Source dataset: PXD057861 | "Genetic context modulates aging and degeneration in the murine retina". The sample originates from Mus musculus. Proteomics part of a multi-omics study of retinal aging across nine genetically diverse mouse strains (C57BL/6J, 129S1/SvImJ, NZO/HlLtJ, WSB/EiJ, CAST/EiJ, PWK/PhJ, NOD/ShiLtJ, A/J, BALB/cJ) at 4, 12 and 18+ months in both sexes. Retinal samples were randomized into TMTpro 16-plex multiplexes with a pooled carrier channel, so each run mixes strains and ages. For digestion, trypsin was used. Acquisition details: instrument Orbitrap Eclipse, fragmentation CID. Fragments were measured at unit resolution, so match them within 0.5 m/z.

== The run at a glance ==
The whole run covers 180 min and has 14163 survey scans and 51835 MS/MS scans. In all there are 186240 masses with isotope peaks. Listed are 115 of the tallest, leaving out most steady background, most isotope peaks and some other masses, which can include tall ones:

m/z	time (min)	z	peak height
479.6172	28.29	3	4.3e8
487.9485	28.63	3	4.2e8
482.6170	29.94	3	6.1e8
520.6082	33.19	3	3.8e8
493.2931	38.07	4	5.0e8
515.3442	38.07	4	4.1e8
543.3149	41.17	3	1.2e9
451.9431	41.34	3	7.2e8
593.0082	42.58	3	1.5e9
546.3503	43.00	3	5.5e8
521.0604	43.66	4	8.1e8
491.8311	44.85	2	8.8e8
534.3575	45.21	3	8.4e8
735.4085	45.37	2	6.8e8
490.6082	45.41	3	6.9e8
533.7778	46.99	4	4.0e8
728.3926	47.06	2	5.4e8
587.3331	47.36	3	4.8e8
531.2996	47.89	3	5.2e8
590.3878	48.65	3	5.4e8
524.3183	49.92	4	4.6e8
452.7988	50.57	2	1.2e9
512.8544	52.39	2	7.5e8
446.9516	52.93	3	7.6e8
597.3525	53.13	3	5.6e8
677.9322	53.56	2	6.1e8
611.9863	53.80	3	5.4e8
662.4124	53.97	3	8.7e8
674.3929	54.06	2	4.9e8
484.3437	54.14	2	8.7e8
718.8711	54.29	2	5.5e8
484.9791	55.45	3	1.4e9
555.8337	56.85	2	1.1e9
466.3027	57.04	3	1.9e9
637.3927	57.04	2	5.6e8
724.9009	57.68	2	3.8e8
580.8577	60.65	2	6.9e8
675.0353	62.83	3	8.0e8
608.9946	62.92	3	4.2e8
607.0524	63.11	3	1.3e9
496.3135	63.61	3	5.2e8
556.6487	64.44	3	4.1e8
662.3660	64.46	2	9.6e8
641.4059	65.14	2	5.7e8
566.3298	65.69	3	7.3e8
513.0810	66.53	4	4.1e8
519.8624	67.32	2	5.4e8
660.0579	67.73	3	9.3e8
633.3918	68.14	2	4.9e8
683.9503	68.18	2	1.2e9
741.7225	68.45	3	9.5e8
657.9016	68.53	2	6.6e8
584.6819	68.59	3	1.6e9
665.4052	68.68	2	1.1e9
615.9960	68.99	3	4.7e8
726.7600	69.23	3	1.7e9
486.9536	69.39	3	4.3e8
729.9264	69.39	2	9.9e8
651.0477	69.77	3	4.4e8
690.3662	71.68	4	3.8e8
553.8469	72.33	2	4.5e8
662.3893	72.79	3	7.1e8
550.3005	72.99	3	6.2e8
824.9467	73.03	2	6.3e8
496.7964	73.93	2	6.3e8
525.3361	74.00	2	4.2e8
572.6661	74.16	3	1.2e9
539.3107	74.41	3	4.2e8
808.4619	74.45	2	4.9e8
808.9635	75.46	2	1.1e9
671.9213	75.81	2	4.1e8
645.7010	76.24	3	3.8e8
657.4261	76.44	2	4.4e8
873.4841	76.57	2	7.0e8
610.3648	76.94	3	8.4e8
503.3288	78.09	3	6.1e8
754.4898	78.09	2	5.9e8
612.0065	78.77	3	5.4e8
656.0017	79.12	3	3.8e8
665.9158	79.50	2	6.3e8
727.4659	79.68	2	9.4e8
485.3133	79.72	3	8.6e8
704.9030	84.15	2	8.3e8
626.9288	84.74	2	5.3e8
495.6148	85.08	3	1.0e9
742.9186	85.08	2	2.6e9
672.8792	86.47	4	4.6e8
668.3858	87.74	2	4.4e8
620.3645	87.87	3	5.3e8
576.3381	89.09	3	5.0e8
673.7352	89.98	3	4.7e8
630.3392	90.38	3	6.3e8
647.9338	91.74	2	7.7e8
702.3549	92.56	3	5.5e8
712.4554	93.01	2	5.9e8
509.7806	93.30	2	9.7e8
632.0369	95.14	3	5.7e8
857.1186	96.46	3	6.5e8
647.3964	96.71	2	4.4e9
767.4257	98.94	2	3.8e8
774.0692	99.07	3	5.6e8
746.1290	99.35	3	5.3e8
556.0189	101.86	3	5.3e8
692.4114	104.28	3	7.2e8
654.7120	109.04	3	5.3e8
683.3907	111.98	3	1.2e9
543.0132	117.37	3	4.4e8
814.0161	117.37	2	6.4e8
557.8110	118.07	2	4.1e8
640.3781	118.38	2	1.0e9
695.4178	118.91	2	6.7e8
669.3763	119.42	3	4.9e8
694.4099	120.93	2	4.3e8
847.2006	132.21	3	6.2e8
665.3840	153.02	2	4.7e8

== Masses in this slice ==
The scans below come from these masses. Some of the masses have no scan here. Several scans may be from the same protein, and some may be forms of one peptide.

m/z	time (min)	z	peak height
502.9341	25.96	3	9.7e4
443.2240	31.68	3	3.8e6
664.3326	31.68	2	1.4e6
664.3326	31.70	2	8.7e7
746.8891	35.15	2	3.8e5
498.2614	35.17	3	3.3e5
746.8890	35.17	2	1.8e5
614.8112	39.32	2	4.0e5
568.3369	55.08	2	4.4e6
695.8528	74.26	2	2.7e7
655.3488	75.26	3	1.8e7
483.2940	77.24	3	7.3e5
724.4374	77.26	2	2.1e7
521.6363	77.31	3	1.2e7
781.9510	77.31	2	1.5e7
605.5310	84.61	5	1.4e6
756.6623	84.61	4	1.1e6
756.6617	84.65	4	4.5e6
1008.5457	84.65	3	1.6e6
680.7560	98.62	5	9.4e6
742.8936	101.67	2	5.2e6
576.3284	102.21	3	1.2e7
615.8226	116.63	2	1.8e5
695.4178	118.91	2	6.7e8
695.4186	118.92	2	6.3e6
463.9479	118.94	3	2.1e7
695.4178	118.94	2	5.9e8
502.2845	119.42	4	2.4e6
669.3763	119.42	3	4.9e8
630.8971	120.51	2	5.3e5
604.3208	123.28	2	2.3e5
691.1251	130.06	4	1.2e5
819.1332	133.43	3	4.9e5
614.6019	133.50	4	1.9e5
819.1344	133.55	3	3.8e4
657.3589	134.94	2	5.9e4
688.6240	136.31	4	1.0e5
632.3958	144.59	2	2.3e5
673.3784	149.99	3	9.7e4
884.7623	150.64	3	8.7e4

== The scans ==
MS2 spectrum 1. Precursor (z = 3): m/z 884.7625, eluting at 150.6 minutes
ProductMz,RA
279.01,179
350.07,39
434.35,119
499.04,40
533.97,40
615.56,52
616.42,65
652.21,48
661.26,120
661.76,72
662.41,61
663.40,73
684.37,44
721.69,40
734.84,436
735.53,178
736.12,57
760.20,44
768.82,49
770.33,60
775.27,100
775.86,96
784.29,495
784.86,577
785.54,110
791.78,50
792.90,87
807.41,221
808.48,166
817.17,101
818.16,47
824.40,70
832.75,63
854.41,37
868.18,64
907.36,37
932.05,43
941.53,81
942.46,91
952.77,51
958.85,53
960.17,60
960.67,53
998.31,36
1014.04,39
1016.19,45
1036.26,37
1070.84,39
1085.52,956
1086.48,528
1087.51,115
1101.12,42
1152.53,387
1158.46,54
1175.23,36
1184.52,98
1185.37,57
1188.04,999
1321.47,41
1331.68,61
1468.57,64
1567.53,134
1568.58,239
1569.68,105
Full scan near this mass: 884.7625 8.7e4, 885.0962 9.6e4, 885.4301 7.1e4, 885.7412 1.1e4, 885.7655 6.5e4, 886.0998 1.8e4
Hits: {"(+304.21)-EVGTSYGC(+57.02)YFVPAFSGLYAPY": 0.99}
Matched peaks: 1188.04 b19^2+; 1085.52 y10; 784.86 b11^2+; 1086.48 y10 isotope; 734.84 b10^2+; 1152.53 b18^2+; 279.01 y2; 1567.53 b11; 661.26 b9^2+; 434.35 b1; 775.27 b11-H2O^2+; 1184.52 y11; 941.53 b6; 663.40 a4; 1468.57 b10; 1331.68 y12; 770.33 y7; 1185.37 y11 isotope; 1158.46 b8; 1321.47 b9; 350.07 y3; 1014.04 b16^2+; 998.31 b7

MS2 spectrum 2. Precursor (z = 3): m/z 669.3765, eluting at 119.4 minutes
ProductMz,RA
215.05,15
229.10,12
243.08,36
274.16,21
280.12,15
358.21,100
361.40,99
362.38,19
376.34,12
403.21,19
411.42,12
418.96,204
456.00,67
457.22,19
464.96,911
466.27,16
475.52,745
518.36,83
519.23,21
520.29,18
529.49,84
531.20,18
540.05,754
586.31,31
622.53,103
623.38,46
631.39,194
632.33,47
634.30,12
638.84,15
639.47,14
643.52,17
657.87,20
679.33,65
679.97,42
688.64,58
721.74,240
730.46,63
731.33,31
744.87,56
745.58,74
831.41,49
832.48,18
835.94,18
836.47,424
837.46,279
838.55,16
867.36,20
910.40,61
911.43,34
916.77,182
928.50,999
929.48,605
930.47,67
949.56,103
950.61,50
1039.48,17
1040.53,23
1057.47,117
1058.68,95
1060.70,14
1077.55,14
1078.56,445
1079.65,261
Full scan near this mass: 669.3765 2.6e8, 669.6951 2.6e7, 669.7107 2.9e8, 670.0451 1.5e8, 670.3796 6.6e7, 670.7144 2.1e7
Hits: {"(+304.21)-AVFVDLEPTVIDEVR": 0.99}
Matched peaks: 928.50 y8; 464.96 y8^2+; 540.05 b7^2+; 475.52 b2 or b6^2+; 929.48 y8 isotope; 1078.56 b7; 836.47 b5; 837.46 b5 isotope; 1079.65 b7 isotope; 418.96 b5^2+; 631.39 y5; 916.77 b14^2+; 1057.47 y9; 949.56 b6; 622.53 b3; 361.40 b4^2+; 529.49 y9^2+; 518.36 y4; 730.46 y6; 688.64 b10^2+; 744.87 b11^2+; 950.61 b6 isotope; 831.41 y7; 632.33 y5 isotope; 623.38 b3 isotope; 731.33 y6 isotope; 1040.53 y9-NH3; 274.16 y2; 519.23 y4 isotope; 832.48 y7 isotope

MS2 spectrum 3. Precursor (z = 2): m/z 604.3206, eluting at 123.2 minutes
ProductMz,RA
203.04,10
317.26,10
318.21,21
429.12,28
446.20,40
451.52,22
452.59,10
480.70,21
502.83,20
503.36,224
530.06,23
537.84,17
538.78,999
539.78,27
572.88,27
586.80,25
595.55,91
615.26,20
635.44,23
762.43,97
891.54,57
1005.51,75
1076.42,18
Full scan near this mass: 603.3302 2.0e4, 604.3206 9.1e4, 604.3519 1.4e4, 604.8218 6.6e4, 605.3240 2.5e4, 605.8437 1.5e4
Hits: {"(+304.21)-FYFENAL": 0.99}
Matched peaks: 762.43 b3; 595.55 prec-H2O^2+; 1005.51 b5; 891.54 b4; 446.20 y4; 429.12 y4-NH3; 615.26 b2; 1076.42 b6; 317.26 y3; 203.04 y2

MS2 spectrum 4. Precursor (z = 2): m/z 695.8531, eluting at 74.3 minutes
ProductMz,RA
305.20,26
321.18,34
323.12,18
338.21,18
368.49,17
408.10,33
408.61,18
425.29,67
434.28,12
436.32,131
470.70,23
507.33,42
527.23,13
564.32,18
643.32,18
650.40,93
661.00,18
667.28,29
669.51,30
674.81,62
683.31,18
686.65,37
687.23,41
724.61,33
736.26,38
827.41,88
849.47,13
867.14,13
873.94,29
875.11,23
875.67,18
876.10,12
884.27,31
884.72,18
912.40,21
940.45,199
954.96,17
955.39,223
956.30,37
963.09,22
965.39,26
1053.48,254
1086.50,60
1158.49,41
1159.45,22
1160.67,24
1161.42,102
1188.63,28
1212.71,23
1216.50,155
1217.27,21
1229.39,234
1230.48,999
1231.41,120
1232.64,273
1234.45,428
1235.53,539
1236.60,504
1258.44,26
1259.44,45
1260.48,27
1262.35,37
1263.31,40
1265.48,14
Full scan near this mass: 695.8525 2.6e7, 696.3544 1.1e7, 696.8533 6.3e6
Hits: {"(+304.21)-MAC(+57.02)C(+57.02)LLYR": 0.99}
Matched peaks: 1053.48 b6; 955.39 y7; 940.45 b5; 1216.50 b7; 436.32 b1; 827.41 b4; 507.33 b2; 956.30 y7 isotope; 321.18 y2-NH3; 667.28 b3; 1188.63 a7; 338.21 y2

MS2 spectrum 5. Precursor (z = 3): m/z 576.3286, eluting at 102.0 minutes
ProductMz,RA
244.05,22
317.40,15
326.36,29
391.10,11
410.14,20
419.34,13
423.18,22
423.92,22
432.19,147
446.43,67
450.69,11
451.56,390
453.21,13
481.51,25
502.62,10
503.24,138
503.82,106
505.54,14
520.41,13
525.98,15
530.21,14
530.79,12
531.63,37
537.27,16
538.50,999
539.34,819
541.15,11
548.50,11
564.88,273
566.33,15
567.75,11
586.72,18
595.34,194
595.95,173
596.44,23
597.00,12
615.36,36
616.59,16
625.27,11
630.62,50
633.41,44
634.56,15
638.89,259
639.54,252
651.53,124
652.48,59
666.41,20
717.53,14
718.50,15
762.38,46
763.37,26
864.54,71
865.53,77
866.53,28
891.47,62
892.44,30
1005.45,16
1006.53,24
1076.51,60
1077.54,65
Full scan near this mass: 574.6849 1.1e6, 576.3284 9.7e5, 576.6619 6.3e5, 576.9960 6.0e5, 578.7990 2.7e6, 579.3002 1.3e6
Against scan 3, this peptide measures about 519.34 Da heavier. Recurring here: scan 3's b2, b3, b4 and b6.
Hits: {"(+304.21)-FYFENALSK(+304.21)": 0.99}
Matched peaks: 538.50 y2; 451.56 y1; 595.34 b7^2+; 503.24 b5^2+; 651.53 y3; 446.43 b4^2+; 891.47 b4; 1076.51 b6; 652.48 y3 isotope; 762.38 b3; 633.41 y3-H2O; 615.36 b2; 892.44 b4 isotope; 326.36 y3^2+; 763.37 b3 isotope; 634.56 y3-H2O isotope

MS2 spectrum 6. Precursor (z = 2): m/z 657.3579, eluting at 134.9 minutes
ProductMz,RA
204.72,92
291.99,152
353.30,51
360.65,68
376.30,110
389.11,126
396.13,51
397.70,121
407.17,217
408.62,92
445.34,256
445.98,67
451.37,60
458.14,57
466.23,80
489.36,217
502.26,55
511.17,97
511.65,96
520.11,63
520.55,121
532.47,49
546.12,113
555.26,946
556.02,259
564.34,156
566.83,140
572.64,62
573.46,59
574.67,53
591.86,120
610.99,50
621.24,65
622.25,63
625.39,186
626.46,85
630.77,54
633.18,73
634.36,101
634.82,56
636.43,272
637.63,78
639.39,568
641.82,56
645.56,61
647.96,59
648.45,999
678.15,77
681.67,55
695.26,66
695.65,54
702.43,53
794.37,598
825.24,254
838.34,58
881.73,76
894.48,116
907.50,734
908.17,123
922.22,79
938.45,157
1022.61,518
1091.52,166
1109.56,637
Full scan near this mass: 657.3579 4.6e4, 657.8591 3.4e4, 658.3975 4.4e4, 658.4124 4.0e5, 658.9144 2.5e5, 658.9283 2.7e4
Hits: {"(+304.21)-ALFGTIDSW": 0.99}
Matched peaks: 648.45 prec-H2O^2+; 907.50 b6; 1109.56 b8; 794.37 b5; 1022.61 b7; 636.43 b3; 825.24 y7; 407.17 y3; 489.36 b2; 1091.52 b8-H2O; 938.45 y8; 291.99 y2; 389.11 y3-H2O; 376.30 b1; 621.24 y5; 502.26 y4-H2O

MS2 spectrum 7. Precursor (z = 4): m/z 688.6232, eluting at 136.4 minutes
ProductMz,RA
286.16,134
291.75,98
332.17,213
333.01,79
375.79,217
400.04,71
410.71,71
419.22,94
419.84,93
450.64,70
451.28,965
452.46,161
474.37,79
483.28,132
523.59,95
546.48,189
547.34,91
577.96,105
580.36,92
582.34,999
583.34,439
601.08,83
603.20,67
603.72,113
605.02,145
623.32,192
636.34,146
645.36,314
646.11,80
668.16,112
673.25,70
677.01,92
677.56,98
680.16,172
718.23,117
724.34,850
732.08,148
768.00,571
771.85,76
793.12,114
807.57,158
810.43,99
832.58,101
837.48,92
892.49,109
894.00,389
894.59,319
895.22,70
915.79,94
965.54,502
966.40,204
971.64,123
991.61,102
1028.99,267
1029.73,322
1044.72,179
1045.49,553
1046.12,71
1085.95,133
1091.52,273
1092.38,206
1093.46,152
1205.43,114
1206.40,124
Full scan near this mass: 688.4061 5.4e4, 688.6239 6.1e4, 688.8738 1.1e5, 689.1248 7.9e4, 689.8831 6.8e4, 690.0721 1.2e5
Hits: {"(+304.21)-LQFGSQPQVYNDFLDIMK(+304.21)": 0.90}
Matched peaks: 582.34 y2; 451.28 y1; 1045.49 b7-NH3; 965.54 b6; 583.34 y2 isotope; 894.00 y12^2+; 645.36 b9^2+; 1028.99 b15^2+; 966.40 b6 isotope; 546.48 b2; 452.46 y1 isotope; 732.08 y9^2+; 636.34 b9-H2O^2+; 1085.95 b16^2+; 971.64 b14^2+; 832.58 b12-H2O^2+; 810.43 y4; 291.75 y2^2+; 837.48 b5; 547.34 b2 isotope

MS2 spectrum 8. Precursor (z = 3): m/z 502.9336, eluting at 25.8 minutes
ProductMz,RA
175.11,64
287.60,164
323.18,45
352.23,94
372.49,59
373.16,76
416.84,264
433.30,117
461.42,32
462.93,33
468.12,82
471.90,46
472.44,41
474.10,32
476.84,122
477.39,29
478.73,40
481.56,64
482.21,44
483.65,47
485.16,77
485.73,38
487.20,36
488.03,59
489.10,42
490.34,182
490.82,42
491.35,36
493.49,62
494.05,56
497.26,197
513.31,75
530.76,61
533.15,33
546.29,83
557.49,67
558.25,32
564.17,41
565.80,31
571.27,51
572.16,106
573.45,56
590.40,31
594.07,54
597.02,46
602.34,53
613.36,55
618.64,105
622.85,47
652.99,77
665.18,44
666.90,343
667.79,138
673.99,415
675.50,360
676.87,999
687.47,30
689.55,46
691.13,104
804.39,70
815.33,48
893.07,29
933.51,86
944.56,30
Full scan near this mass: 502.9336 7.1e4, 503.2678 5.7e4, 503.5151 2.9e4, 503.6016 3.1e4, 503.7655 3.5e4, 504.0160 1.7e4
Hits: {"(+304.21)-QIEEENRER": 0.99}
Matched peaks: 675.50 b3; 666.90 b8^2+; 416.84 y6^2+; 497.26 prec-H2O^3+; 287.60 y4^2+; 433.30 b1; 352.23 y5^2+; 933.51 b5; 546.29 b2; 804.39 b4; 175.11 y1; 602.34 b7^2+

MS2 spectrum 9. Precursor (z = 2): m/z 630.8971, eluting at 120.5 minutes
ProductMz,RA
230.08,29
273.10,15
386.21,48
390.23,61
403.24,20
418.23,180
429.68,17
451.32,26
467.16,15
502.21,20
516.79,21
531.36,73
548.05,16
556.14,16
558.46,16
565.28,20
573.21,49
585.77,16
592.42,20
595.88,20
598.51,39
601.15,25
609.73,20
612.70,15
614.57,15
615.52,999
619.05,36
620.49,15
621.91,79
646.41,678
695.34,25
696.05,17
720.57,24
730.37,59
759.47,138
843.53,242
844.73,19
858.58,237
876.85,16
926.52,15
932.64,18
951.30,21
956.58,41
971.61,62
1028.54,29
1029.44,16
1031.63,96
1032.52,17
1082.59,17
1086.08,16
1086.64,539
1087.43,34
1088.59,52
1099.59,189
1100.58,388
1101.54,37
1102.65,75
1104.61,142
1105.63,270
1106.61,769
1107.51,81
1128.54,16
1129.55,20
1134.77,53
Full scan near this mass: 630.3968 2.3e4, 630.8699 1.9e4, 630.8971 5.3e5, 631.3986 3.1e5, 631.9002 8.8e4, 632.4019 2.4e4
Hits: {"(+304.21)-IIDLVLDR": 0.99}
Matched peaks: 615.52 y5; 646.41 b3; 1086.64 b7; 843.53 y7; 858.58 b5; 418.23 b1; 759.47 b4; 621.91 prec-H2O^2+; 531.36 b2; 971.61 b6; 390.23 a1; 730.37 y6; 386.21 y3-NH3; 403.24 y3; 502.21 y4

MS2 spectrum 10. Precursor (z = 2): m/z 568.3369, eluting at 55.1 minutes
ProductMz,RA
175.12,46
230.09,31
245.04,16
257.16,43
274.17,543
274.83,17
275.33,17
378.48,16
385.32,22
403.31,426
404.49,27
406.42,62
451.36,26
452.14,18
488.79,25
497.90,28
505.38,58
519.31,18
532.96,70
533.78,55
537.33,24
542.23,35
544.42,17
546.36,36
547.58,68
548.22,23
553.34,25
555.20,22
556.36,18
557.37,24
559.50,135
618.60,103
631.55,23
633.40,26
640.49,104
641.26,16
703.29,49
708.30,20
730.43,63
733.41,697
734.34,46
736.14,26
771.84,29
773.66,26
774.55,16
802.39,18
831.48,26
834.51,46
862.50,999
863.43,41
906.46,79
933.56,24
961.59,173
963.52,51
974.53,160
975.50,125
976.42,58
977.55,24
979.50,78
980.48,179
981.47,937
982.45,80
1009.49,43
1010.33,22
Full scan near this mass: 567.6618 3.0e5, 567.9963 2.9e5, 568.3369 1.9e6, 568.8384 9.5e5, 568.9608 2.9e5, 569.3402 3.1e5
Hits: {"(+304.21)-TVIDEVR": 0.99}
Matched peaks: 862.50 b5; 733.41 b4; 274.17 y2; 403.31 y3; 961.59 b6; 559.50 prec-H2O^2+; 618.60 b3; 730.43 y6; 406.42 b1; 505.38 b2; 734.34 b4 isotope; 175.12 y1; 834.51 a5; 257.16 y2-NH3; 863.43 b5 isotope; 404.49 y3 isotope; 933.56 a6; 385.32 y3-H2O

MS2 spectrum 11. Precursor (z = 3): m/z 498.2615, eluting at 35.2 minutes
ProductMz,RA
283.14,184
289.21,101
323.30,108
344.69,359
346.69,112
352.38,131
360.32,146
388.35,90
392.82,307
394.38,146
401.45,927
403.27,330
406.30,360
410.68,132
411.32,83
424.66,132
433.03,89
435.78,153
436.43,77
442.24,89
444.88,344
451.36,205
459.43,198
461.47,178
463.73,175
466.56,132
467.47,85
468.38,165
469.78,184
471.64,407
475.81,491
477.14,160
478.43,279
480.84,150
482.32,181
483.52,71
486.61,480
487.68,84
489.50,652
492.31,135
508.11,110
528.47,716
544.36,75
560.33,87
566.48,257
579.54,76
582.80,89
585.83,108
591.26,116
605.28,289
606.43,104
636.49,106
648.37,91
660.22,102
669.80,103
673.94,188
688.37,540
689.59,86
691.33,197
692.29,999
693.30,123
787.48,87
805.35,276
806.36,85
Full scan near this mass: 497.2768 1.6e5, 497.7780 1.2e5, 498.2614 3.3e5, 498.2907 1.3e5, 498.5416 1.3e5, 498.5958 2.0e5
Hits: {"(+304.21)-TPGQLSDNNSR": 0.98}
Matched peaks: 692.29 y6; 401.45 b5^2+; 688.37 b4; 406.30 b1; 444.88 b6^2+; 403.27 y7^2+; 605.28 y5; 805.35 y7; 693.30 y6 isotope; 346.69 y6^2+; 606.43 y5 isotope; 560.33 b3; 806.36 y7 isotope; 544.36 y10^2+

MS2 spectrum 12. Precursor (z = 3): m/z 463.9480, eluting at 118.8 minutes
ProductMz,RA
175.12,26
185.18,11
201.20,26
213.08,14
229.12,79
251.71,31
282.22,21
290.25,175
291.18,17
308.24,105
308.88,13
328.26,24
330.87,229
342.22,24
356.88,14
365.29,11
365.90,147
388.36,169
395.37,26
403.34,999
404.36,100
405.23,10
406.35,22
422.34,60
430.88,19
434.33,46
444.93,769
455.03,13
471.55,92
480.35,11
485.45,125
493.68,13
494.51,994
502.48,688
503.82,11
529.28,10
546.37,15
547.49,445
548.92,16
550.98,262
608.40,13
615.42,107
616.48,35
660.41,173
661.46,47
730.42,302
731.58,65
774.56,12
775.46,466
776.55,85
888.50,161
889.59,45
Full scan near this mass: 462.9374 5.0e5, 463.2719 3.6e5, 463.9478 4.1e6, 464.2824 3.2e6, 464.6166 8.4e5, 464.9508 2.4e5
Compared with scan 9, the neutral mass is about 129.04 Da heavier. Recurring here: scan 9's y3, y4, y5 and y6. Shifted by that mass: that scan's b1 to 547.49 (b2 here), b2 to 660.41 (b3 here), b3 to 775.46 (b4 here), b4 to 888.50 (b5 here).
Hits: {"(+304.21)-EIIDLVLDR": 0.99}
Matched peaks: 403.34 y3; 494.51 b6^2+; 444.93 b5^2+; 502.48 y4; 775.46 b4; 547.49 b2; 730.42 y6; 550.98 b7^2+; 330.87 b3^2+; 290.25 y2; 660.41 b3; 388.36 b4^2+; 888.50 b5; 365.90 y6^2+; 485.45 b6-H2O^2+ or y4-NH3; 615.42 y5; 308.24 y5^2+; 404.36 y3 isotope; 776.55 b4 isotope; 731.58 y6 isotope; 422.34 y7^2+; 661.46 b3 isotope; 434.33 b1; 889.59 b5 isotope; 616.48 y5 isotope; 251.71 y4^2+; 175.12 y1; 406.35 a1

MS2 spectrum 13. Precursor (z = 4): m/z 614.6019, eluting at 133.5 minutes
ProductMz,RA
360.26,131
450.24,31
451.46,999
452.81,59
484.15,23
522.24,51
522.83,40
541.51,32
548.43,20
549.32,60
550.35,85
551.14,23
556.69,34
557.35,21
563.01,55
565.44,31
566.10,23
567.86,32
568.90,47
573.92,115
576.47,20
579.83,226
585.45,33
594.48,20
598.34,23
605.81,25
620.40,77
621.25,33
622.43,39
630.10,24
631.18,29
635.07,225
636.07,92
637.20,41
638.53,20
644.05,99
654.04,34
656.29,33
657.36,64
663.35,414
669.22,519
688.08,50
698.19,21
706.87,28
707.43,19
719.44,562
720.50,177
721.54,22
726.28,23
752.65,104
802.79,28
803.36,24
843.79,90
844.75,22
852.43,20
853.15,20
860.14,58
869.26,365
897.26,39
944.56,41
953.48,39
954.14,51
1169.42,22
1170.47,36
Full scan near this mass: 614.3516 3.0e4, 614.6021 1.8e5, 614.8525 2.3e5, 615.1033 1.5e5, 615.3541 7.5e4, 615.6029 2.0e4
Hits: {"(+304.21)-LMAVPNLSMLETVDSVK(+304.21)": 0.99}
Matched peaks: 451.46 y1; 719.44 b4; 663.35 y9^2+; 869.26 y13^2+; 720.50 b4 isotope; 360.26 b4^2+; 752.65 b11^2+; 843.79 b13-H2O^2+; 550.35 y2; 549.32 b2; 706.87 y10^2+

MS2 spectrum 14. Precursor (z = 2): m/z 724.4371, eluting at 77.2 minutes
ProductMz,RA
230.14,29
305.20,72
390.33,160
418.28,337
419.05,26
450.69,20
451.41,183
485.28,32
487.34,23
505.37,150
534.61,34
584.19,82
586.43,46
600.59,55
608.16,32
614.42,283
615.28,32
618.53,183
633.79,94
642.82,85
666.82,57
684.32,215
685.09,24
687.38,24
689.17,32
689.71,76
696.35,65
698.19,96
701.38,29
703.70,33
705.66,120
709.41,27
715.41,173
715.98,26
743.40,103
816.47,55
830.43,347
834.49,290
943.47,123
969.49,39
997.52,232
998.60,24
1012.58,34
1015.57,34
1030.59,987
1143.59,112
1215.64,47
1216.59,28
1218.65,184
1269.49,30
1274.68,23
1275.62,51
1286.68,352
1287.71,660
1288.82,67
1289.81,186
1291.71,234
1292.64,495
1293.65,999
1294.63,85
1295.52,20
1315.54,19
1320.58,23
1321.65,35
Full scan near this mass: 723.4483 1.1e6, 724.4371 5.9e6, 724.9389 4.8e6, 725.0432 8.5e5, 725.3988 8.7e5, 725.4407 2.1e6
Hits: {"(+304.21)-ISLSEYK(+304.21)": 0.99}
Matched peaks: 1030.59 y6; 830.43 y4; 418.28 b1; 834.49 b5; 614.42 y2; 997.52 b6; 618.53 b3; 451.41 y1; 715.41 prec-H2O^2+; 390.33 a1; 505.37 b2; 943.47 y5; 743.40 y3; 816.47 b5-H2O; 969.49 a6; 1012.58 y6-H2O; 615.28 y2 isotope; 998.60 b6 isotope; 687.38 b4-H2O; 487.34 b2-H2O

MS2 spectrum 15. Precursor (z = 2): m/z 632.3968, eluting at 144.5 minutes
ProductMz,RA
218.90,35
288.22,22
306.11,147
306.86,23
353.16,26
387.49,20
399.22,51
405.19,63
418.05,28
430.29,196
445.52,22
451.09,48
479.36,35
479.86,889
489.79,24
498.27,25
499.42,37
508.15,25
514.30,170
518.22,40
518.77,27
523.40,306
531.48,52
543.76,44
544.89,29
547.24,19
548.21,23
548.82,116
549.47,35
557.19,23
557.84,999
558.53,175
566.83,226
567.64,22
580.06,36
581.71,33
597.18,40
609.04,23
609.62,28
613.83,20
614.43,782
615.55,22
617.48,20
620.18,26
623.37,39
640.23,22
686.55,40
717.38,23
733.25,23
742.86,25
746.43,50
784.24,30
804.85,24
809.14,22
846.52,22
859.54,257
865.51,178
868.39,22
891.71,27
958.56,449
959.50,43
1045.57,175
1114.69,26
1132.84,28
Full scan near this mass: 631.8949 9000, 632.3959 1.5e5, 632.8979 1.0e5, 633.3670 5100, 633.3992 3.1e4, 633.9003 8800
Hits: {"(+304.21)-LISQIVSSI": 0.99}
Matched peaks: 958.56 b6; 859.54 b5; 1045.57 b7; 514.30 b2-NH3; 306.11 y3; 405.19 y4; 531.48 b2; 746.43 b4; 959.50 b6 isotope; 518.22 y5; 623.37 prec-H2O^2+; 1114.69 b8-H2O; 846.52 y8

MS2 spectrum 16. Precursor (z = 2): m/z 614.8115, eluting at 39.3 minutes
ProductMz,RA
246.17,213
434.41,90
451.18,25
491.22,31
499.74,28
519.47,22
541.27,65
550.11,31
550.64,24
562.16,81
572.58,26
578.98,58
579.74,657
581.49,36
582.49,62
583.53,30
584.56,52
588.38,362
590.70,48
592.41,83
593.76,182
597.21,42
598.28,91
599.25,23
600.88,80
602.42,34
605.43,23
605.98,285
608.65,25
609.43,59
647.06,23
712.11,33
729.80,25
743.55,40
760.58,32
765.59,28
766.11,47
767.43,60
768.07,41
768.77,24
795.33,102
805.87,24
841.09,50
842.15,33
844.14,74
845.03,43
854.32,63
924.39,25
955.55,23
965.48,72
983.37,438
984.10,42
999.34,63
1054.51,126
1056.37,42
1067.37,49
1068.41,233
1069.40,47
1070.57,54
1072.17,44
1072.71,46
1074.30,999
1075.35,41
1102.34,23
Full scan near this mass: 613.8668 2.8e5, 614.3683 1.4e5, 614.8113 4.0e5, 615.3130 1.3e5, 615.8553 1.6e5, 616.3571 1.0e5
Hits: {"(+304.21)-EGEFSEAR": 0.99}
Matched peaks: 983.37 b6; 605.98 prec-H2O^2+; 246.17 y2; 1054.51 b7; 795.33 y7; 434.41 b1; 592.41 a3; 965.48 b6-H2O; 854.32 b5; 767.43 b4; 609.43 y5; 602.42 b3-H2O; 491.22 b2

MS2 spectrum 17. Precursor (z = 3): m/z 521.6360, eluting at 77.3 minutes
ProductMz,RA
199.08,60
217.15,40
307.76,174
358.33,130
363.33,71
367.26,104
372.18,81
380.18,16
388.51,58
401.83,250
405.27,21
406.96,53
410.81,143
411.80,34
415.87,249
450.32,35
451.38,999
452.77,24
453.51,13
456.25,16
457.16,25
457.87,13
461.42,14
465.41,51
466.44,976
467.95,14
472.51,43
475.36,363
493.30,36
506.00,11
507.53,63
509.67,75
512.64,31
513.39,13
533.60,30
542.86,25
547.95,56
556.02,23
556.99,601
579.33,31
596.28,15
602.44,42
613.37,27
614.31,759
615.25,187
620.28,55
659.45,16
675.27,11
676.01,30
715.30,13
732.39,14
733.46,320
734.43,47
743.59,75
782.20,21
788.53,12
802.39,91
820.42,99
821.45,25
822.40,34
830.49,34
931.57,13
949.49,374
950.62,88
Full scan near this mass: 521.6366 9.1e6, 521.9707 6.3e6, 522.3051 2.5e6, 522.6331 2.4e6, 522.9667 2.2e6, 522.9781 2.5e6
Against scan 14, the neutral mass is about 115.03 Da heavier. The peaks in common include that scan's y1, y2, y3 and y4. Shifted by that mass: scan 14's b2 to 620.28 (b3 here), b3 to 733.46 (b4 here), b5 to 949.49 (b6 here).
Hits: {"(+304.21)-DISLSEYK(+304.21)": 0.99}
Matched peaks: 451.38 y1; 466.44 b6-H2O^2+; 614.31 y2; 556.99 b7^2+; 949.49 b6; 475.36 b6^2+; 733.46 b4; 401.83 b5-H2O^2+; 415.87 y4^2+; 615.25 y2 isotope; 307.76 y2^2+; 410.81 b5^2+; 358.33 b4-H2O^2+; 367.26 b4^2+; 820.42 b5; 802.39 b5-H2O; 950.62 b6 isotope; 372.18 y3^2+; 743.59 y3; 620.28 b3; 734.43 b4 isotope; 472.51 y5^2+; 602.44 b3-H2O; 830.49 y4; 821.45 b5 isotope

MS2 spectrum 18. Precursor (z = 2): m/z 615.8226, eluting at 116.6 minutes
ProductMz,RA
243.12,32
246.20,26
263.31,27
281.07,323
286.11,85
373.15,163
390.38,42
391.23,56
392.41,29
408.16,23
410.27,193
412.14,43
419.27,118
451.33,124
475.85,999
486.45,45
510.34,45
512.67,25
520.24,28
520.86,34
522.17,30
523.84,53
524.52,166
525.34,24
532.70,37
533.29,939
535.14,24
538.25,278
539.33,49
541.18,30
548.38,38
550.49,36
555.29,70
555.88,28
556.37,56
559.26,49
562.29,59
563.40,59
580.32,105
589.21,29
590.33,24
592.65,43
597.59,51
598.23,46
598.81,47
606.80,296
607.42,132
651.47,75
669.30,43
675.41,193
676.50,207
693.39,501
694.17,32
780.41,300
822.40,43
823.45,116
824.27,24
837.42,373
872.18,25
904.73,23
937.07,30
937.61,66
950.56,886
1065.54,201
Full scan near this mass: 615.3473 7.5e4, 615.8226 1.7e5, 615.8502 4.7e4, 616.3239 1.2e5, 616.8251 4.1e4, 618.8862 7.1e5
Hits: {"(+304.21)-SGMISGLDF": 0.99}
Matched peaks: 950.56 b7; 693.39 b4; 837.42 b6; 281.07 y2; 780.41 b5; 606.80 prec-H2O^2+; 538.25 y5; 1065.54 b8; 675.41 b4-H2O; 451.33 y4; 580.32 b3; 651.47 y6; 562.29 b3-H2O; 539.33 y5 isotope; 520.24 y5-H2O

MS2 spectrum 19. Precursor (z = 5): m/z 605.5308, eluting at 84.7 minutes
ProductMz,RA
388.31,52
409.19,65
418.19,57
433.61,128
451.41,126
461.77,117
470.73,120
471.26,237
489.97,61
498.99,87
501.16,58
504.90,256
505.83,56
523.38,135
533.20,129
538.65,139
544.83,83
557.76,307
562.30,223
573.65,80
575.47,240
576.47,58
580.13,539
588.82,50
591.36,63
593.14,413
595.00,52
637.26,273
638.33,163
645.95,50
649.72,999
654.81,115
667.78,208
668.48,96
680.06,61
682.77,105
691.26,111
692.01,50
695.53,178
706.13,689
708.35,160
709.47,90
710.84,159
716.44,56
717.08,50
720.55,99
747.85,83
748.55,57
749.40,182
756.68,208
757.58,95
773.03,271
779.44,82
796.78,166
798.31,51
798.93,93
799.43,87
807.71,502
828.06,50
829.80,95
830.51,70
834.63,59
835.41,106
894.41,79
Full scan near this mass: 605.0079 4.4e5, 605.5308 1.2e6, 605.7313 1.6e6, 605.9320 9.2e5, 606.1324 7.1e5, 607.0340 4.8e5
Hits: {"(+304.21)-QLFHPEQLITGK(+304.21)EDAANNYAR": 0.99}
Matched peaks: 649.72 b8^2+; 706.13 b9^2+; 807.71 y12^2+; 593.14 b7^2+; 637.26 y5; 756.68 b10^2+; 708.35 y6; 523.38 y4; 709.47 y6 isotope; 779.44 y7; 894.41 y8; 830.51 b4; 409.19 y3

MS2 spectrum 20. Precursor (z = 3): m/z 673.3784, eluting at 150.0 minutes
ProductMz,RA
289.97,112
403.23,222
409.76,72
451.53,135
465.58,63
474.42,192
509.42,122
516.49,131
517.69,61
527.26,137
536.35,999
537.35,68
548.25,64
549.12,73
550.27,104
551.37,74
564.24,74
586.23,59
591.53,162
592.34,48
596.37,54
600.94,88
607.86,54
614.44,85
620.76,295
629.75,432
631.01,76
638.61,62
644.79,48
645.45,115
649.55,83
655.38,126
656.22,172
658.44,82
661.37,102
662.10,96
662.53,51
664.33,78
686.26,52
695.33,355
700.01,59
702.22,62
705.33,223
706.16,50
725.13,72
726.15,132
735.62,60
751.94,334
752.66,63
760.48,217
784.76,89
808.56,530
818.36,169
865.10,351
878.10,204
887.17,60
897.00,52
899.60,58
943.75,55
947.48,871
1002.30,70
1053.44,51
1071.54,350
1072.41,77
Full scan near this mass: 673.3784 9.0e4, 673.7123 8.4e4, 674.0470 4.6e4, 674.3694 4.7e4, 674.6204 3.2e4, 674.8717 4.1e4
Hits: {"(+304.21)-LGDDLEPTLMLLLDR": 0.99}
Matched peaks: 536.35 y9^2+; 947.48 b6; 808.56 b12^2+; 629.75 b9^2+; 695.33 b10^2+; 865.10 b13^2+; 1071.54 y9; 751.94 b11^2+; 620.76 b9-H2O^2+; 705.33 b4; 403.23 y3; 760.48 y6; 474.42 b6^2+; 818.36 b5; 527.26 y9-H2O^2+; 516.49 y4; 289.97 y2; 600.94 y10^2+; 1072.41 y9 isotope; 517.69 y4 isotope; 706.16 b4 isotope

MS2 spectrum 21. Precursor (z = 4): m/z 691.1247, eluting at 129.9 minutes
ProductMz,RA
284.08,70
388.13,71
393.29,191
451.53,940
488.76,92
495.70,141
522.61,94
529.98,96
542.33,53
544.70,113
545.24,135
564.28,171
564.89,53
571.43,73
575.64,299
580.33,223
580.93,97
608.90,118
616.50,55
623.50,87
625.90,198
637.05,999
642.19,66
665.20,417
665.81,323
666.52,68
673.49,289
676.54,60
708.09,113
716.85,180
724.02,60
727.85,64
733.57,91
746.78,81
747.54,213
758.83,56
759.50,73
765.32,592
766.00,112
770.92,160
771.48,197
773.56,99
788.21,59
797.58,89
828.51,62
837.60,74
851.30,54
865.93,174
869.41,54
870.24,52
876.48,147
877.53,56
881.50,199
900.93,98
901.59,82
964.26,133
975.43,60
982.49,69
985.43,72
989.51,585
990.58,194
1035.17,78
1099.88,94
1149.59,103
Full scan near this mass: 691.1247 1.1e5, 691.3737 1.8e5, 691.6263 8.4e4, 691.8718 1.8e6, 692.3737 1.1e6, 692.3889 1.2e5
Hits: {"(+304.21)-GNVPSSELQIYTWMDATLK(+304.21)": 0.99}
Matched peaks: 451.53 y1; 665.20 b10^2+ or y3; 575.64 b3; 608.90 b9^2+; 708.09 y9-H2O^2+; 773.56 y10^2+; 1099.88 b17^2+; 797.58 b12^2+; 837.60 y11^2+; 759.50 b5

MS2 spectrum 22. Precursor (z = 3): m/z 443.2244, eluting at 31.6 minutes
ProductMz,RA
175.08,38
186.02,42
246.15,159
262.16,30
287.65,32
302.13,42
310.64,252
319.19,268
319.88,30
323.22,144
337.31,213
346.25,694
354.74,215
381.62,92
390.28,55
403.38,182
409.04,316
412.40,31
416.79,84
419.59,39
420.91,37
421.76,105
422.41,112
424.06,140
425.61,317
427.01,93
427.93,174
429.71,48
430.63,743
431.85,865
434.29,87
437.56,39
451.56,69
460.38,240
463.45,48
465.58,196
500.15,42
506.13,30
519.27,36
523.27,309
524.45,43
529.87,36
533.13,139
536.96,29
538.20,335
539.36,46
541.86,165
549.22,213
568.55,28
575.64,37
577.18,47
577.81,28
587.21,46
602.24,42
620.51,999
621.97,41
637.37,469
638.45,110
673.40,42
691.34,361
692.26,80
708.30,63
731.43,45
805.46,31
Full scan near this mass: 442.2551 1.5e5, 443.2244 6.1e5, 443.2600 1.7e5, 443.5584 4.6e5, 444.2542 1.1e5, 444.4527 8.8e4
Compared with scan 19, the neutral mass is about 1695.97 Da lighter. Recurring here: scan 19's y3, y4, y5 and y6.
Hits: {"(+304.21)-EDAANNYAR": 0.99}
Matched peaks: 620.51 b3; 346.25 b4^2+; 637.37 y5; 691.34 b4; 409.04 y3; 523.27 y4; 319.19 y5^2+; 460.38 b6^2+; 354.74 y6^2+; 337.31 b4-H2O^2+; 549.22 b2; 403.38 b5^2+; 541.86 b7^2+; 246.15 y2; 638.45 y5 isotope; 434.29 b1; 692.26 b4 isotope; 708.30 y6; 390.28 y7^2+; 524.45 y4 isotope; 175.08 y1; 805.46 b5; 262.16 y4^2+

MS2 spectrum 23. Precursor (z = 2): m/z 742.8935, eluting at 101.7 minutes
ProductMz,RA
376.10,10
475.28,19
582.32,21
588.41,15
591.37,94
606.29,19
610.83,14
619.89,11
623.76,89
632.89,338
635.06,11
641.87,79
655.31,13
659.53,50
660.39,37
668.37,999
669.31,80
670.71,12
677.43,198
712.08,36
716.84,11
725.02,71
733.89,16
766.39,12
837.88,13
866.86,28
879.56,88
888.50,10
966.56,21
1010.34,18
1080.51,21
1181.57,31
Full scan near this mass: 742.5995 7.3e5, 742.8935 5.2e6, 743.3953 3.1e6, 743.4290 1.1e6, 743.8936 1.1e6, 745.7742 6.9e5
Hits: {"(+304.21)-AVC(+57.02)MLSNTTAI": 0.90}
Matched peaks: 879.56 b5; 1181.57 b8; 966.56 b6; 1080.51 b7; 475.28 b2; 766.39 b4

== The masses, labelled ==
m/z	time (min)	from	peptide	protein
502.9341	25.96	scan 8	(+304.21)-QIEEENRER	Sin3a
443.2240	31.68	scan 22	(+304.21)-EDAANNYAR	Tuba1b (or a close relative)
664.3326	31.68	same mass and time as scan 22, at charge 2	(+304.21)-EDAANNYAR	Tuba1b (or a close relative)
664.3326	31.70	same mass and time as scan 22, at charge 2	(+304.21)-EDAANNYAR	Tuba1b (or a close relative)
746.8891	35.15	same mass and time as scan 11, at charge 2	(+304.21)-TPGQLSDNNSR	Vps26b
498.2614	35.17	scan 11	(+304.21)-TPGQLSDNNSR	Vps26b
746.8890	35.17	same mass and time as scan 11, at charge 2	(+304.21)-TPGQLSDNNSR	Vps26b
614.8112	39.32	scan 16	(+304.21)-EGEFSEAR	Tuba1b (or a close relative)
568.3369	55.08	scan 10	(+304.21)-TVIDEVR	Tuba1b (or a close relative)
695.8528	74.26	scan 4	(+304.21)-MAC(+57.02)C(+57.02)LLYR	Tuba1b (or a close relative)
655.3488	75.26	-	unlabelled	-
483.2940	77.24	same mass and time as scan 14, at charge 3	(+304.21)-ISLSEYK(+304.21)	Prdx1
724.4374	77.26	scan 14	(+304.21)-ISLSEYK(+304.21)	Prdx1
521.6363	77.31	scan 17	(+304.21)-DISLSEYK(+304.21)	Prdx1
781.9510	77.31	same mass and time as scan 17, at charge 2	(+304.21)-DISLSEYK(+304.21)	Prdx1
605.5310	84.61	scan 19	(+304.21)-QLFHPEQLITGK(+304.21)EDAANNYAR	Tuba1b (or a close relative)
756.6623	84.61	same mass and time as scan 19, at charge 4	(+304.21)-QLFHPEQLITGK(+304.21)EDAANNYAR	Tuba1b (or a close relative)
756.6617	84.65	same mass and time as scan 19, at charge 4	(+304.21)-QLFHPEQLITGK(+304.21)EDAANNYAR	Tuba1b (or a close relative)
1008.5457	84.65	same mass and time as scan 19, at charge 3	(+304.21)-QLFHPEQLITGK(+304.21)EDAANNYAR	Tuba1b (or a close relative)
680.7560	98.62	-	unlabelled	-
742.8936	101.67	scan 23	(+304.21)-AVC(+57.02)MLSNTTAI	Tuba1b (or a close relative)
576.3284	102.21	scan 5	(+304.21)-FYFENALSK(+304.21)	Camk2d
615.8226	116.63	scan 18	(+304.21)-SGMISGLDF	Slc25a12
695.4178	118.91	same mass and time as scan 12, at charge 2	(+304.21)-EIIDLVLDR	Tuba1b (or a close relative)
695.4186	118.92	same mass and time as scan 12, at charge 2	(+304.21)-EIIDLVLDR	Tuba1b (or a close relative)
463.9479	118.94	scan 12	(+304.21)-EIIDLVLDR	Tuba1b (or a close relative)
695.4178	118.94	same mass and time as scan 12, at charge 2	(+304.21)-EIIDLVLDR	Tuba1b (or a close relative)
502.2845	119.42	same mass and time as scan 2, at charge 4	(+304.21)-AVFVDLEPTVIDEVR	Tuba1b (or a close relative)
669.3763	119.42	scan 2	(+304.21)-AVFVDLEPTVIDEVR	Tuba1b (or a close relative)
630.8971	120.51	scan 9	(+304.21)-IIDLVLDR	Tuba1b (or a close relative)
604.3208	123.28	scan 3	(+304.21)-FYFENAL	Camk2d
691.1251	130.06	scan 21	(+304.21)-GNVPSSELQIYTWMDATLK(+304.21)	Sap18
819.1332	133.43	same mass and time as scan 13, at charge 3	(+304.21)-LMAVPNLSMLETVDSVK(+304.21)	Plpbp
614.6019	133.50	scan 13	(+304.21)-LMAVPNLSMLETVDSVK(+304.21)	Plpbp
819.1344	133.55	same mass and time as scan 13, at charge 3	(+304.21)-LMAVPNLSMLETVDSVK(+304.21)	Plpbp
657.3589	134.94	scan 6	(+304.21)-ALFGTIDSW	Gk
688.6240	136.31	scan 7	(+304.21)-LQFGSQPQVYNDFLDIMK(+304.21)	Sin3a
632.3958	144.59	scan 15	(+304.21)-LISQIVSSI	Tuba1b (or a close relative)
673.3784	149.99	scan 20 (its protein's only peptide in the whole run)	(+304.21)-LGDDLEPTLMLLLDR	Cand2 (rests on one peptide)
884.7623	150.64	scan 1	(+304.21)-EVGTSYGC(+57.02)YFVPAFSGLYAPY	Gk (or a close relative)

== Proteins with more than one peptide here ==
- Scans 1 and 6: 2 peptides of Glycerol kinase (Gk, Q64516). These scans cover residues 173-181 and 357-377 of its 559 residues. 1 of the peptides could also come from a close relative.
- Scans 2, 4, 9, 10, 12, 15, 16, 19, 22 and 23: 10 peptides of Tubulin alpha-1B chain (Tuba1b, P05213). These scans cover residues 65-79, 85-105, 113-121, 230-238, 313-320, 374-384 and 415-422 of its 451 residues. Each could also come from a close relative.
- Scans 3 and 5: 2 peptides of Calcium/calmodulin-dependent protein kinase type II subunit delta (Camk2d, Q6PHZ2). These scans cover residues 397-405 of its 499 residues.
- Scans 7 and 8: 2 peptides of Paired amphipathic helix protein Sin3a (Sin3a, Q60520). These scans cover residues 135-152 and 917-925 of its 1274 residues.
- Scans 14 and 17: 2 peptides of Peroxiredoxin-1 (Prdx1, P35700). These scans cover residues 28-35 of its 199 residues.